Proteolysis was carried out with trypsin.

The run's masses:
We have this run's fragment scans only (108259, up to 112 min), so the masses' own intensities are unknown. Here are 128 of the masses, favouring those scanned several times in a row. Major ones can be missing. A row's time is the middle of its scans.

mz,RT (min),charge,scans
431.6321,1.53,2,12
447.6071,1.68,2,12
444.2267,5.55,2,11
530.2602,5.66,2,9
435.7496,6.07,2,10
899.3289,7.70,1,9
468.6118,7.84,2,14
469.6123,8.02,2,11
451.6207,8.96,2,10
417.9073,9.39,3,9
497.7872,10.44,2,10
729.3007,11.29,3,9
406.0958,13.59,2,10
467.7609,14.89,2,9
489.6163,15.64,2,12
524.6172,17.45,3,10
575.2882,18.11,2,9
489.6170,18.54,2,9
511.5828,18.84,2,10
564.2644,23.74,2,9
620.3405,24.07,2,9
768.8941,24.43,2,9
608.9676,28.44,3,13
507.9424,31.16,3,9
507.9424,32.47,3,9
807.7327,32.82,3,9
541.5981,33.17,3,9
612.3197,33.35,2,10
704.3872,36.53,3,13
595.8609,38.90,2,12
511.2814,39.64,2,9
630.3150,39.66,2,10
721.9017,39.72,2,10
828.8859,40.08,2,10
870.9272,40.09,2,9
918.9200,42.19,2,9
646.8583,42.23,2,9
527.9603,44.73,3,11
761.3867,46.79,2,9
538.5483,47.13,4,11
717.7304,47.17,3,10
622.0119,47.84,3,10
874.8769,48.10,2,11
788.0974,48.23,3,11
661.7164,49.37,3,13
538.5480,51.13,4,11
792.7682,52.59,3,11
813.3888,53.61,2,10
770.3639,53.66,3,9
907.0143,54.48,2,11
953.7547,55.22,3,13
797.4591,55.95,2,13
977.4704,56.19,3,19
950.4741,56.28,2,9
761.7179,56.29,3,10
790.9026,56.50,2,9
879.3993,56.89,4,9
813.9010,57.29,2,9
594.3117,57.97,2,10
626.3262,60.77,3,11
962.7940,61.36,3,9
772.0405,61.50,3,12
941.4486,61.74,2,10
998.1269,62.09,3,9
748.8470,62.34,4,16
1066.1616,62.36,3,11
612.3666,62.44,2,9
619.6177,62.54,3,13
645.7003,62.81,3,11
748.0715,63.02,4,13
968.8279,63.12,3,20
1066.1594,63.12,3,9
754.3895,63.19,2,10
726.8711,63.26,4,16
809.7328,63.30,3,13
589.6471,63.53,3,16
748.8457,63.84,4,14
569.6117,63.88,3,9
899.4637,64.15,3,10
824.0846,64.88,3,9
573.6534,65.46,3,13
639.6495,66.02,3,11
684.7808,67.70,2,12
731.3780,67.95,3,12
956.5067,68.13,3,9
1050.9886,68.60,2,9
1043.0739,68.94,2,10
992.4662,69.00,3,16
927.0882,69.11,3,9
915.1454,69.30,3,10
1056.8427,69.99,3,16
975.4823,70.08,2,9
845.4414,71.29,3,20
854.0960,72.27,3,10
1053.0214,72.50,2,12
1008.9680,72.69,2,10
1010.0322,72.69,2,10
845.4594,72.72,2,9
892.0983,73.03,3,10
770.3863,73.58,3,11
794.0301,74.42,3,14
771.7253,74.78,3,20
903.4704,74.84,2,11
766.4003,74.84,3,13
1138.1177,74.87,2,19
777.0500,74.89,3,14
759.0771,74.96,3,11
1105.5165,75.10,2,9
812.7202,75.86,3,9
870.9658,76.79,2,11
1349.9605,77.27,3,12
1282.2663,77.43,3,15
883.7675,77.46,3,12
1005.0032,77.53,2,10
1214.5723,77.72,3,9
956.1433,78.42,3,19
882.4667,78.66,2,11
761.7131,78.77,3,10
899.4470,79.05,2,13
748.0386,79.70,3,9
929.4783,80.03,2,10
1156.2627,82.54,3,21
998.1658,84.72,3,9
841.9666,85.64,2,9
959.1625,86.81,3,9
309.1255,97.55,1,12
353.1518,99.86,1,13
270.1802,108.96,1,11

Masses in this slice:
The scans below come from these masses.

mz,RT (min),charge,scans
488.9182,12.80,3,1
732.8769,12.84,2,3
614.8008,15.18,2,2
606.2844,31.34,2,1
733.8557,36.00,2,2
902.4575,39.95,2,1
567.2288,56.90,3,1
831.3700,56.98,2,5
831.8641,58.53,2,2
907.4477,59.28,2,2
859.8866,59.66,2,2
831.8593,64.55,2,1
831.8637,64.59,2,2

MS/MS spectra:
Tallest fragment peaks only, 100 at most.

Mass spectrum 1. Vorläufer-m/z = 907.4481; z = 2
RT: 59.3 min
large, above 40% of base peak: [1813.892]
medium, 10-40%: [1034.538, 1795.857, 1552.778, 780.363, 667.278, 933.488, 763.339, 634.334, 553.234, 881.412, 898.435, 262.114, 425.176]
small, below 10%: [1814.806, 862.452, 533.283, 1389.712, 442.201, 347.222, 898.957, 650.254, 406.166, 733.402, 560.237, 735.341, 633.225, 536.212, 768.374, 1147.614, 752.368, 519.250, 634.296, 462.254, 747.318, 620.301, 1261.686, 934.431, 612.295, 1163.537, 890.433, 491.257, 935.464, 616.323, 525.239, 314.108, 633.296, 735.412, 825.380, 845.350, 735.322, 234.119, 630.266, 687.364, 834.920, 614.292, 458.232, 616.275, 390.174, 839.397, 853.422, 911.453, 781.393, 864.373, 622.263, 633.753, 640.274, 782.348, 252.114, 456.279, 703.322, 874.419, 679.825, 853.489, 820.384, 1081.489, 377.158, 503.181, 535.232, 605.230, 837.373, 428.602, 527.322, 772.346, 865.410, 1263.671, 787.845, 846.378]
Leading candidate: FNYQNITAEVTADTVK
Confidence in the match: 0.99
Peak annotations:
- 1813.892: p
- 1034.538: y10
- 1552.778: y14
- 780.363: b6
- 667.278: b5
- 933.488: y9
- 763.339: b6-NH3
- 634.334: y6
- 553.234: b4
- 881.412: b7
- 898.435: p-H2O²⁺
- 262.114: b2
- 425.176: b3
- 862.452: y8
- 533.283: y5
- 1389.712: y13
- 347.222: y3
- 898.957: p-NH3²⁺
- 650.254: b5-NH3
- 733.402: y7
- 536.212: b4-NH3
- 768.374: y14-NH3²⁺
- 1147.614: y11
- 752.368: a6
- 519.250: internal YQNI
- 462.254: y4
- 1261.686: y12
- 934.431: b8-H2O
- 1163.537: b10-NH3
- 616.323: y6-H2O
- 525.239: a4
- 234.119: a2
- 458.232: y9-H2O²⁺
- 864.373: b7-NH3
- 1081.489: b9
- 535.232: b4-H2O

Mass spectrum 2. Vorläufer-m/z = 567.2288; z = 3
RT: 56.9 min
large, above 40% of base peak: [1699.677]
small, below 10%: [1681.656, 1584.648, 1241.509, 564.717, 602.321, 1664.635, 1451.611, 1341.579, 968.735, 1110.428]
Leading candidate: DDEVIDNMQQALDR + a calcium ion in place of two protons (+37.947 Da) (site open)
Confidence in the match: 0.40
Alternatives: none of these, 0.60
Peak annotations:
- 1584.648: y13
- 1241.509: y10
- 564.717: y9²⁺
- 602.321: y5
- 1451.611: y12-H2O
- 1110.428: y9-H2O

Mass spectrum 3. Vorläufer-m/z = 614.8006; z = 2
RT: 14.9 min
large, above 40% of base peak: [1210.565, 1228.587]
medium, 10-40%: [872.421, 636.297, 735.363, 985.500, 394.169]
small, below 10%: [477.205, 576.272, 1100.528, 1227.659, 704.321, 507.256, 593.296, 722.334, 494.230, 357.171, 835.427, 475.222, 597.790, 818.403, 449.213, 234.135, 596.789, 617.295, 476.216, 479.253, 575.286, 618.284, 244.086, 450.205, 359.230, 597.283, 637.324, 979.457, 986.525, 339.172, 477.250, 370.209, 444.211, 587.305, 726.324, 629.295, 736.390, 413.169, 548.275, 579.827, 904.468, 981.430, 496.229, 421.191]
Leading candidate: QDIHVEIC[Carbamidomethyl]SK
Confidence in the match: 0.99
Peak annotations:
- 1228.587: p
- 872.421: y7
- 636.297: y5
- 735.363: y6
- 985.500: y8
- 394.169: y3
- 477.205: b4-NH3
- 576.272: b5-NH3
- 1100.528: y9
- 704.321: b6-H2O
- 507.256: y4
- 593.296: b5
- 722.334: b6
- 494.230: b4
- 357.171: b3
- 835.427: b7
- 818.403: b7-NH3
- 476.216: b4-H2O
- 479.253: internal IHVE
- 575.286: b5-H2O
- 618.284: y5-H2O
- 244.086: b2

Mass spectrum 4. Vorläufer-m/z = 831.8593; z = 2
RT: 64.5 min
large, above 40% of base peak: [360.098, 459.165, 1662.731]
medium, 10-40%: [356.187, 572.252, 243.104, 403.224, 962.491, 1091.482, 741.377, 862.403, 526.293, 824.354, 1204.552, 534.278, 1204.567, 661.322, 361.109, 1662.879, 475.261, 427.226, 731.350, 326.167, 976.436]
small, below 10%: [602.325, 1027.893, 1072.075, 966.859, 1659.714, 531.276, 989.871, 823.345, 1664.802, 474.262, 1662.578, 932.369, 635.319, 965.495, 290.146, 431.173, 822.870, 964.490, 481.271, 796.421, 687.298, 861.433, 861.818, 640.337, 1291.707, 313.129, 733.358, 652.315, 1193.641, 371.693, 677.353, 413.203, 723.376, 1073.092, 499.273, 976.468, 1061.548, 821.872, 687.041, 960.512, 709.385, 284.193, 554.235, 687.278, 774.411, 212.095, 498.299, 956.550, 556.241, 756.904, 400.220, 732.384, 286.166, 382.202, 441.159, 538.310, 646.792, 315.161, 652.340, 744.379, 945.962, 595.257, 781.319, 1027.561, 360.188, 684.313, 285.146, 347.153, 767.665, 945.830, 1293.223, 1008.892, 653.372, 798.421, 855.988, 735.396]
Leading candidate: DDEVIDNMQ[Deamidated]QALDR
Confidence in the match: 0.95
Peak annotations:
- 360.098: b3
- 459.165: b4
- 572.252: b5
- 403.224: y3
- 1091.482: y9
- 862.403: y7
- 1204.567: y10
- 731.350: y6
- 976.436: y8
- 602.325: y5
- 823.345: p-NH3²⁺
- 474.262: y4
- 932.369: b8
- 290.146: y2
- 431.173: a4
- 822.870: p-H2O²⁺
- 652.315: y11²⁺
- 554.235: b5-H2O
- 687.278: b6
- 441.159: b4-H2O

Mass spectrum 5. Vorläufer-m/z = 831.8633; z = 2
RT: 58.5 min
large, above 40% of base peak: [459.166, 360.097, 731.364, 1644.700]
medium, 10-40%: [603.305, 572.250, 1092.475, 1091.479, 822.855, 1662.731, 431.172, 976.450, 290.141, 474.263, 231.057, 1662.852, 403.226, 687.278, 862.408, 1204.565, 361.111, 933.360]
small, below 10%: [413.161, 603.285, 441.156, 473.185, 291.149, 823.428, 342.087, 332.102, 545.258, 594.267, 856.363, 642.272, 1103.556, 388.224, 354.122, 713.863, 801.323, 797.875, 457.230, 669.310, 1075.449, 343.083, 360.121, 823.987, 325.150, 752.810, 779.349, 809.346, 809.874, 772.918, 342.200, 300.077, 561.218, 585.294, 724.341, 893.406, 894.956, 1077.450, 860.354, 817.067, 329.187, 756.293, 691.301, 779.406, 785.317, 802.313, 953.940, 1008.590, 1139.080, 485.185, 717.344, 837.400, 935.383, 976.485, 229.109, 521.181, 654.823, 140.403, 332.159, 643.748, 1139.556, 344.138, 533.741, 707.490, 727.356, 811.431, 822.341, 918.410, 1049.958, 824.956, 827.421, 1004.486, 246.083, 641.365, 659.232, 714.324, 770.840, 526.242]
The same precursor as scan 4, but 6 min earlier. A modification may sit on another residue here, which would move the fragments between the two sites. The peaks in common include that scan's y2, y3, y4, y6, y7, y8, y9 and y10.
Leading candidate: DDEVIDNMQQ[Deamidated]ALDR
Confidence in the match: 0.98
Peak annotations:
- 459.166: b4
- 360.097: b3
- 731.364: y6
- 603.305: y5
- 572.250: b5
- 1092.475: y9 iso1
- 1091.479: y9
- 822.855: p-H2O²⁺
- 431.172: a4
- 976.450: y8
- 290.141: y2
- 474.263: y4
- 231.057: b2
- 403.226: y3
- 687.278: b6
- 862.408: y7
- 1204.565: y10
- 441.156: b4-H2O
- 342.087: b3-H2O
- 332.102: a3
- 594.267: y10-NH3²⁺
- 801.323: b7
- 457.230: y4-NH3
- 342.200: internal EVI
- 585.294: y5-H2O
- 714.324: y6-NH3

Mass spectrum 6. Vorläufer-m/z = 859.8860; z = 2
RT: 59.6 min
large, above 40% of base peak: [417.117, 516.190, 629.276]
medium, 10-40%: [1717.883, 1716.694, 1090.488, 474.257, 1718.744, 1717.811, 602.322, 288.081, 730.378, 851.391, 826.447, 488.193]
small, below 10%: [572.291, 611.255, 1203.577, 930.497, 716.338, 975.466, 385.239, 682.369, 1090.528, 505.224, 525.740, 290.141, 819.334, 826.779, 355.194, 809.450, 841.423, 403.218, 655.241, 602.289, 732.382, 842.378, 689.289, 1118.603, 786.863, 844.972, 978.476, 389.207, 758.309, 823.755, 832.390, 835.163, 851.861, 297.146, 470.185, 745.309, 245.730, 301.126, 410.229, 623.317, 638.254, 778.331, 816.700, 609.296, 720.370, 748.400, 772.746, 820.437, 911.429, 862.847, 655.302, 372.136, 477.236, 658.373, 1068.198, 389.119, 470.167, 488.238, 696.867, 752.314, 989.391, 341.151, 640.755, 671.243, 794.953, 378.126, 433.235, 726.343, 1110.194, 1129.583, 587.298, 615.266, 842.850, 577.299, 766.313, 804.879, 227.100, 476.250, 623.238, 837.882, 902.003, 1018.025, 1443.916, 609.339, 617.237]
Relative to scan 4, this peptide measures about 56.05 Da heavier. Recurring here: that scan's y2, y4 and y5.
Leading candidate: [Carbamidomethyl]-DDEVIDNMQQALDR
Confidence in the match: 0.75
Alternatives: none of these, 0.25
Peak annotations:
- 417.117: b3
- 516.190: b4
- 629.276: b5
- 1090.488: y9
- 474.257: y4
- 1718.744: p
- 602.322: y5
- 288.081: b2
- 730.378: y6
- 488.193: a4
- 611.255: b5-H2O
- 1203.577: y10
- 716.338: y12²⁺
- 975.466: y8
- 290.141: y2
- 602.289: y10²⁺
- 488.238: y8²⁺
- 989.391: b8

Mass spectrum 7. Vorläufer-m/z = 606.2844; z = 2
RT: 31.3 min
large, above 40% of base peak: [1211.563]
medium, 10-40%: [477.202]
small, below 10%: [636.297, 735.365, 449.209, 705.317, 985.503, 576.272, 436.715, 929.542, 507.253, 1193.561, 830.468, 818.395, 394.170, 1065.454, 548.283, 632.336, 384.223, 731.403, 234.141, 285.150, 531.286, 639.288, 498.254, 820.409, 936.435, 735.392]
Compared with scan 3, the neutral mass is about 17.03 Da lighter. Recurring here: that scan's y3, y4, y5, y6 and y8. Moved by the same mass: scan 3's b4 to 477.202, b5 to 576.272, b6 to 705.317, b7 to 818.395.
Leading candidate: [Gln->pyro-Glu]-QDIHVEIC[Carbamidomethyl]SK
Confidence in the match: 0.99
Peak annotations:
- 1211.563: p
- 477.202: b4
- 636.297: y5
- 735.365: y6
- 449.209: a4
- 705.317: b6
- 985.503: y8
- 576.272: b5
- 436.715: y7²⁺
- 507.253: y4
- 818.395: b7
- 394.170: y3
- 1065.454: b9
- 234.141: y2

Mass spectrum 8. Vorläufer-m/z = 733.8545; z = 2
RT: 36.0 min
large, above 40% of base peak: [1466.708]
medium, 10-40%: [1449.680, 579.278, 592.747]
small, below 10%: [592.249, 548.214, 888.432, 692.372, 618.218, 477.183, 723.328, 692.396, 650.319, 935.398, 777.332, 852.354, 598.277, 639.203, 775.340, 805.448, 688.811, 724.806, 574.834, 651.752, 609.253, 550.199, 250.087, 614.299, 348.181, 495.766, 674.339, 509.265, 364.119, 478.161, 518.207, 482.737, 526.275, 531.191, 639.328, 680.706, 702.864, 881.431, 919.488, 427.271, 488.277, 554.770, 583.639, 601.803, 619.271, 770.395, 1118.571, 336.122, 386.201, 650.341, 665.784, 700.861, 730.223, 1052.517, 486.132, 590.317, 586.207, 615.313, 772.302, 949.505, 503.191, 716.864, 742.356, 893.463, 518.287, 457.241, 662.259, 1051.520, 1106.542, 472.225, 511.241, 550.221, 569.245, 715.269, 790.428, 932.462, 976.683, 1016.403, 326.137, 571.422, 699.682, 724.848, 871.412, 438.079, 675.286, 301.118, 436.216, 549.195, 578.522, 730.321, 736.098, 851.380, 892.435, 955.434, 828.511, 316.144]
Leading candidate: [Gln->pyro-Glu]-QHNNANIIAFGER
Confidence in the match: 0.90
Peak annotations:
- 579.278: y5
- 548.214: b5
- 888.432: b8
- 692.372: y6
- 477.183: b4
- 775.340: b7
- 805.448: y7
- 495.766: y9²⁺
- 531.191: b5-NH3
- 919.488: y8
- 662.259: b6
- 1106.542: b10
- 724.848: p-H2O²⁺
- 871.412: b8-NH3

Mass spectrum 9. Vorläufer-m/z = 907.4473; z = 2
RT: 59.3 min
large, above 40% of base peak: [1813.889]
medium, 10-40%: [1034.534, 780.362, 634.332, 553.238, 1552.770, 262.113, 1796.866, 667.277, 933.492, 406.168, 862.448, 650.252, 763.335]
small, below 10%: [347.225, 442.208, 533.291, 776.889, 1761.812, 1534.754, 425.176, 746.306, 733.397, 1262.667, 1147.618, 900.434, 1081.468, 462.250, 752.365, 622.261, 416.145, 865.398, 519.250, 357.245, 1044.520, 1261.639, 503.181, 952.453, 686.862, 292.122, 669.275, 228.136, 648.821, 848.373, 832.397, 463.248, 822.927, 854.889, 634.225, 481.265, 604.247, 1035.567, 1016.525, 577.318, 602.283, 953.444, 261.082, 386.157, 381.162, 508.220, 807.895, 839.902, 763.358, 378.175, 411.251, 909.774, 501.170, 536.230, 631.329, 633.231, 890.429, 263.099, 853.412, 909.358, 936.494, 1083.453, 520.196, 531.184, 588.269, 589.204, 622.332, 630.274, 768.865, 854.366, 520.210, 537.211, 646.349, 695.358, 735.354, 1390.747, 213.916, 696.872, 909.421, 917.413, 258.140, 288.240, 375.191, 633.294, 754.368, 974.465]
Same precursor as scan 1 and at about the same time. Recurring here: scan 1's y5, y6, y7, y8, y9, y10, y11 and y14.
Leading candidate: FNYQNITAEVTADTVK
Confidence in the match: 0.99
Peak annotations:
- 1813.889: p
- 1034.534: y10
- 780.362: b6
- 634.332: y6
- 553.238: b4
- 1552.770: y14
- 262.113: b2
- 667.277: b5
- 933.492: y9
- 406.168: internal NYQ
- 862.448: y8
- 650.252: b5-NH3
- 763.335: b6-NH3
- 347.225: y3
- 533.291: y5
- 776.889: y14²⁺
- 1534.754: y14-H2O
- 425.176: b3
- 733.397: y7
- 1147.618: y11
- 1081.468: b9
- 462.250: y4
- 752.365: a6
- 519.250: internal YQNI
- 1261.639: y12
- 952.453: b8
- 686.862: y13-NH3²⁺
- 1016.525: y10-H2O
- 631.329: y12²⁺
- 622.332: y12-H2O²⁺
- 520.210: internal NYQN
- 695.358: y13²⁺

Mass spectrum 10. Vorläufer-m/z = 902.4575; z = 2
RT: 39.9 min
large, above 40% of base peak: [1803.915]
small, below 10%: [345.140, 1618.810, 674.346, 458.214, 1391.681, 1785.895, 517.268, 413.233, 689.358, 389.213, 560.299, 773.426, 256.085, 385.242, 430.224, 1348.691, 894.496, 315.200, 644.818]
Leading candidate: ALVEFENLDQKQVDR
Confidence in the match: 0.90
Peak annotations:
- 1803.915: p
- 1391.681: y11
- 517.268: y4
- 413.233: b4
- 689.358: b6
- 389.213: y3
- 560.299: b5
- 773.426: y6
- 385.242: a4

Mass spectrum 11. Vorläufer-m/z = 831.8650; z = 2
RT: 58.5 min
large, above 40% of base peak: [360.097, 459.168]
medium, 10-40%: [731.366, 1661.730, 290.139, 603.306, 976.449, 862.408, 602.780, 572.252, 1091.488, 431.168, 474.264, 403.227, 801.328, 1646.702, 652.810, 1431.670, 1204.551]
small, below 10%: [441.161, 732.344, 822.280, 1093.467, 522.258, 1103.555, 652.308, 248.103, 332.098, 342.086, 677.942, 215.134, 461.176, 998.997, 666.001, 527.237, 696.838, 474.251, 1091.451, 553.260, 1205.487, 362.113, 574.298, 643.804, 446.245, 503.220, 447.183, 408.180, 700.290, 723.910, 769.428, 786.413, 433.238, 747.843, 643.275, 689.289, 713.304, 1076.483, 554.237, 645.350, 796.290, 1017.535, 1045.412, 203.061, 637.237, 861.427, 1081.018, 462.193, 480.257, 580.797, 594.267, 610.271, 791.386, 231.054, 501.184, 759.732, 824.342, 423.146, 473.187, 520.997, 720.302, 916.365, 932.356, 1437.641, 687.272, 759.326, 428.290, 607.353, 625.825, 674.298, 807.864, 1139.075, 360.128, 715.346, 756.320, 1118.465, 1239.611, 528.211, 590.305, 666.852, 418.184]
The same precursor as scan 5 and at about the same time. Recurring here: scan 5's y3, y4, y5, y6, y7, y8, y9 and y10.
Leading candidate: DDEVIDNMQQ[Deamidated]ALDR
Confidence in the match: 0.98
Peak annotations:
- 360.097: b3
- 459.168: b4
- 731.366: y6
- 290.139: y2
- 603.306: y5
- 976.449: y8
- 862.408: y7
- 602.780: y10²⁺
- 572.252: b5
- 1091.488: y9
- 474.264: y4
- 403.227: y3
- 801.328: b7
- 652.810: y11²⁺ iso1
- 1204.551: y10
- 441.161: b4-H2O
- 652.308: y11²⁺
- 342.086: b3-H2O
- 643.804: y11-NH3²⁺
- 554.237: b5-H2O
- 203.061: a2
- 594.267: y10-NH3²⁺
- 932.356: b8
- 687.272: b6

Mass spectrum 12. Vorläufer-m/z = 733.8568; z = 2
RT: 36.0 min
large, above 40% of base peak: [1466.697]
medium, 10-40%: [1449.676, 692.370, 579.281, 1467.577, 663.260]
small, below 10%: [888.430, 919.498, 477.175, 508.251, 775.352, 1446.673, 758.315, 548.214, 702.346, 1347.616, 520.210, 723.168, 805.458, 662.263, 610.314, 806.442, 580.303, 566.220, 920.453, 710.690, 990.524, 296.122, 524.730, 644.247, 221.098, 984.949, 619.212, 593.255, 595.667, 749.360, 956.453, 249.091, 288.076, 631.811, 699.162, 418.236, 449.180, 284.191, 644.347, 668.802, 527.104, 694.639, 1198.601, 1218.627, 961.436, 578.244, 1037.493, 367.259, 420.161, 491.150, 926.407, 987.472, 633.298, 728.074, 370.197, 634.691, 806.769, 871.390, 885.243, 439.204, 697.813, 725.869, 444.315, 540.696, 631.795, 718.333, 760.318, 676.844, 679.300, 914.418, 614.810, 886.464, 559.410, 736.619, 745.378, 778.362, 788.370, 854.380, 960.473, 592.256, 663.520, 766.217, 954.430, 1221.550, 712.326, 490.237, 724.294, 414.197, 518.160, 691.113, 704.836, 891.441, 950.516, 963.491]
The same precursor as scan 8 and at about the same time. The peaks in common include that scan's b5, b6, b7, b8, y5, y6, y7 and y8.
Leading candidate: [Gln->pyro-Glu]-QHNNANIIAFGER
Confidence in the match: 0.99
Peak annotations:
- 692.370: y6
- 579.281: y5
- 888.430: b8
- 919.498: y8
- 477.175: b4
- 508.251: y4
- 775.352: b7
- 758.315: b7-NH3
- 548.214: b5
- 805.458: y7
- 662.263: b6
- 990.524: y9
- 644.247: b6-H2O
- 1218.627: y11
- 871.390: b8-NH3
- 490.237: y4-H2O

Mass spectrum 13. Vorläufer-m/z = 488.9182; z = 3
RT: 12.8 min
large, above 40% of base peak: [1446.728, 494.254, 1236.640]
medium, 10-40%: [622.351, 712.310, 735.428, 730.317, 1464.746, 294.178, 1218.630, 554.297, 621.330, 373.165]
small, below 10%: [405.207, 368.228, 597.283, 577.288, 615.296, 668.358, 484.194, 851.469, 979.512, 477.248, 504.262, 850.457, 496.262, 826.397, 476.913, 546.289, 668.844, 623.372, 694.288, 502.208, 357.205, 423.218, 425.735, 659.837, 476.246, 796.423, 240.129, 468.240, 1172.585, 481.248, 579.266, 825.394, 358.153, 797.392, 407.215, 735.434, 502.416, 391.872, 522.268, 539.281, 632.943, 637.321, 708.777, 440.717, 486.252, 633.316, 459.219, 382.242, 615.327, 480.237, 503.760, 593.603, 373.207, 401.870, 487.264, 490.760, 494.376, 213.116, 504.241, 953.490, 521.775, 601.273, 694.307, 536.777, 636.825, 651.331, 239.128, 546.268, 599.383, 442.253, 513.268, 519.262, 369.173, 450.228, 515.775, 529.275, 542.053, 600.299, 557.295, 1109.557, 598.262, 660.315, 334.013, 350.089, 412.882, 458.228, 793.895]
Leading candidate: EVEKEDIKAEFK
Confidence in the match: 0.99
Peak annotations:
- 494.254: y4
- 1236.640: y10
- 622.351: y5
- 712.310: b6-H2O
- 730.317: b6
- 1464.746: p
- 294.178: y2
- 1218.630: y10-H2O
- 554.297: y9²⁺
- 405.207: y3-H2O
- 368.228: y6²⁺
- 597.283: b5-H2O
- 577.288: b10-H2O²⁺
- 615.296: b5
- 668.358: y11²⁺
- 979.512: y8
- 477.248: b8-H2O²⁺
- 850.457: y7
- 502.208: internal EKED
- 423.218: y3
- 425.735: y7²⁺
- 659.837: b11²⁺
- 476.246: y4-H2O
- 468.240: b4-H2O
- 481.248: y8-H2O²⁺
- 825.394: b7-H2O
- 358.153: b3
- 735.434: y6
- 486.252: b4
- 953.490: b8-H2O
- 521.775: b9²⁺
- 513.268: b9-NH3²⁺
- 598.262: b5-NH3
- 412.882: y10³⁺

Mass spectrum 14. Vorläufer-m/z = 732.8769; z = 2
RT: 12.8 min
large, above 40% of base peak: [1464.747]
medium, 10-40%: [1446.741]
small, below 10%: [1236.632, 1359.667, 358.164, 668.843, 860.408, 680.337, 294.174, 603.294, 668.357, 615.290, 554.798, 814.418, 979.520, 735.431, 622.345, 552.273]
Same neutral mass as scan 13, in a different charge state and at about the same time. The peaks in common include that scan's b5, y2, y5, y6, y8, y10 and y11²⁺.
Leading candidate: EVEKEDIKAEFK
Confidence in the match: 0.90
Peak annotations:
- 1464.747: p
- 1236.632: y10
- 358.164: b3
- 294.174: y2
- 668.357: y11²⁺
- 615.290: b5
- 979.520: y8
- 735.431: y6
- 622.345: y5

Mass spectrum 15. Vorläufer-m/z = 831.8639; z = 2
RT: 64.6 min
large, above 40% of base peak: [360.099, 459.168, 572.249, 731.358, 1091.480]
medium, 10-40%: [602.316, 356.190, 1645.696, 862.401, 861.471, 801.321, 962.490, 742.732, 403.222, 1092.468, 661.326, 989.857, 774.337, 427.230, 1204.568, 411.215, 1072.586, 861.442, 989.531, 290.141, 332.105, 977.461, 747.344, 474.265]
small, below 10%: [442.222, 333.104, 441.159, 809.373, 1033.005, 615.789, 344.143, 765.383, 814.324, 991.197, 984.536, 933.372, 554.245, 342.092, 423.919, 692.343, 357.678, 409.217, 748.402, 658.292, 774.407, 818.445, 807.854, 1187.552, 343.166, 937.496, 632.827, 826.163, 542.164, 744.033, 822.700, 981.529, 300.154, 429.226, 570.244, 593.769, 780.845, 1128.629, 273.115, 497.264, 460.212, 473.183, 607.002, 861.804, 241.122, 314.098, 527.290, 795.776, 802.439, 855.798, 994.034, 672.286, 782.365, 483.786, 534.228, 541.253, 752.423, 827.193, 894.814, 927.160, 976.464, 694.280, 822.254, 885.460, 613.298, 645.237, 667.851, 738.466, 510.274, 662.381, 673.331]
Same precursor as scan 5, but 6 min later. A modification may sit on another residue here, which would move the fragments between the two sites. Shared peaks include that scan's y2, y3, y4, y6, y7, y8, y9 and y10.
Leading candidate: DDEVIDNMQ[Deamidated]QALDR
Confidence in the match: 0.95
Peak annotations:
- 360.099: b3
- 459.168: b4
- 572.249: b5
- 731.358: y6
- 1091.480: y9
- 602.316: y5
- 862.401: y7
- 801.321: b7
- 403.222: y3
- 774.337: y13²⁺
- 1204.568: y10
- 290.141: y2
- 332.105: a3
- 474.265: y4
- 442.222: internal VIDN
- 441.159: b4-H2O
- 344.143: internal DEV
- 554.245: b5-H2O
- 342.092: b3-H2O
- 1187.552: y10-NH3
- 300.154: internal ALD
- 593.769: y10-H2O²⁺
- 273.115: y2-NH3
- 976.464: y8

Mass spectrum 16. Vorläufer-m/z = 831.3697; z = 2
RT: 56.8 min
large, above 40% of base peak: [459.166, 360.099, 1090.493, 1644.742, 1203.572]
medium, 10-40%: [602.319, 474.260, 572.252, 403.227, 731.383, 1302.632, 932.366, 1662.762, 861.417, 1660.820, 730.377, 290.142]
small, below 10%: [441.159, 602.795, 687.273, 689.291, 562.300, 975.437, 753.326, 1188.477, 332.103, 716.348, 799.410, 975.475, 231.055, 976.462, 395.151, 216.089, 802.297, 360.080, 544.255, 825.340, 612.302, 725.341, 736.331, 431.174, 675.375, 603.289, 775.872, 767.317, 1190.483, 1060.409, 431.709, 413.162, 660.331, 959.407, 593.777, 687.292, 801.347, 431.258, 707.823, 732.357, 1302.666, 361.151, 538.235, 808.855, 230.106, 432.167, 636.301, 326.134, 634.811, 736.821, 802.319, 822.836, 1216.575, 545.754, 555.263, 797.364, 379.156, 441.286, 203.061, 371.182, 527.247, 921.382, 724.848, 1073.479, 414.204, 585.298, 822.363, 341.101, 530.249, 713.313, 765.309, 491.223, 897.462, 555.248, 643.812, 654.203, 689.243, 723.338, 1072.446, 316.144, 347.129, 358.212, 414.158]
Against scan 4, the neutral mass is about 0.98 Da lighter. Shared peaks include scan 4's b4, b5, b6, b8, y2, y3, y4 and y5. Moved by the same mass: scan 4's y6 to 730.377, y7 to 861.417, y8 to 975.475, y9 to 1090.493, y10 to 1203.572.
Leading candidate: DDEVIDNMQQALDR
Confidence in the match: 0.99
Peak annotations:
- 459.166: b4
- 360.099: b3
- 1090.493: y9
- 1203.572: y10
- 602.319: y5
- 474.260: y4
- 572.252: b5
- 403.227: y3
- 1302.632: y11
- 932.366: b8
- 861.417: y7
- 730.377: y6
- 290.142: y2
- 441.159: b4-H2O
- 1188.477: b10
- 332.103: a3
- 716.348: y12²⁺
- 975.475: y8
- 544.255: a5
- 431.174: a4
- 1060.409: b9
- 593.777: y10-NH3²⁺
- 687.292: b6
- 707.823: y12-NH3²⁺
- 545.754: y9²⁺
- 1073.479: y9-NH3
- 585.298: y5-NH3
- 822.363: p-H2O²⁺

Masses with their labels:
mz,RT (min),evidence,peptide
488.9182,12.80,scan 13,EVEKEDIKAEFK
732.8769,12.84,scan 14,EVEKEDIKAEFK
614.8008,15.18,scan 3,QDIHVEIC[Carbamidomethyl]SK
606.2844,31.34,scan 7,[Gln->pyro-Glu]-QDIHVEIC[Carbamidomethyl]SK
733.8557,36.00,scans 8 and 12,[Gln->pyro-Glu]-QHNNANIIAFGER
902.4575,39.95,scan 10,ALVEFENLDQKQVDR
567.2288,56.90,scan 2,DDEVIDNMQQALDR + a calcium ion in place of two protons (+37.947 Da) (site open) (only a guess)
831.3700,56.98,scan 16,DDEVIDNMQQALDR
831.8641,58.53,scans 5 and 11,DDEVIDNMQQ[Deamidated]ALDR
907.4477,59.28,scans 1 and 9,FNYQNITAEVTADTVK
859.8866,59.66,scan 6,[Carbamidomethyl]-DDEVIDNMQQALDR (uncertain)
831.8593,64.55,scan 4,DDEVIDNMQ[Deamidated]QALDR
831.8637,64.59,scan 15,DDEVIDNMQ[Deamidated]QALDR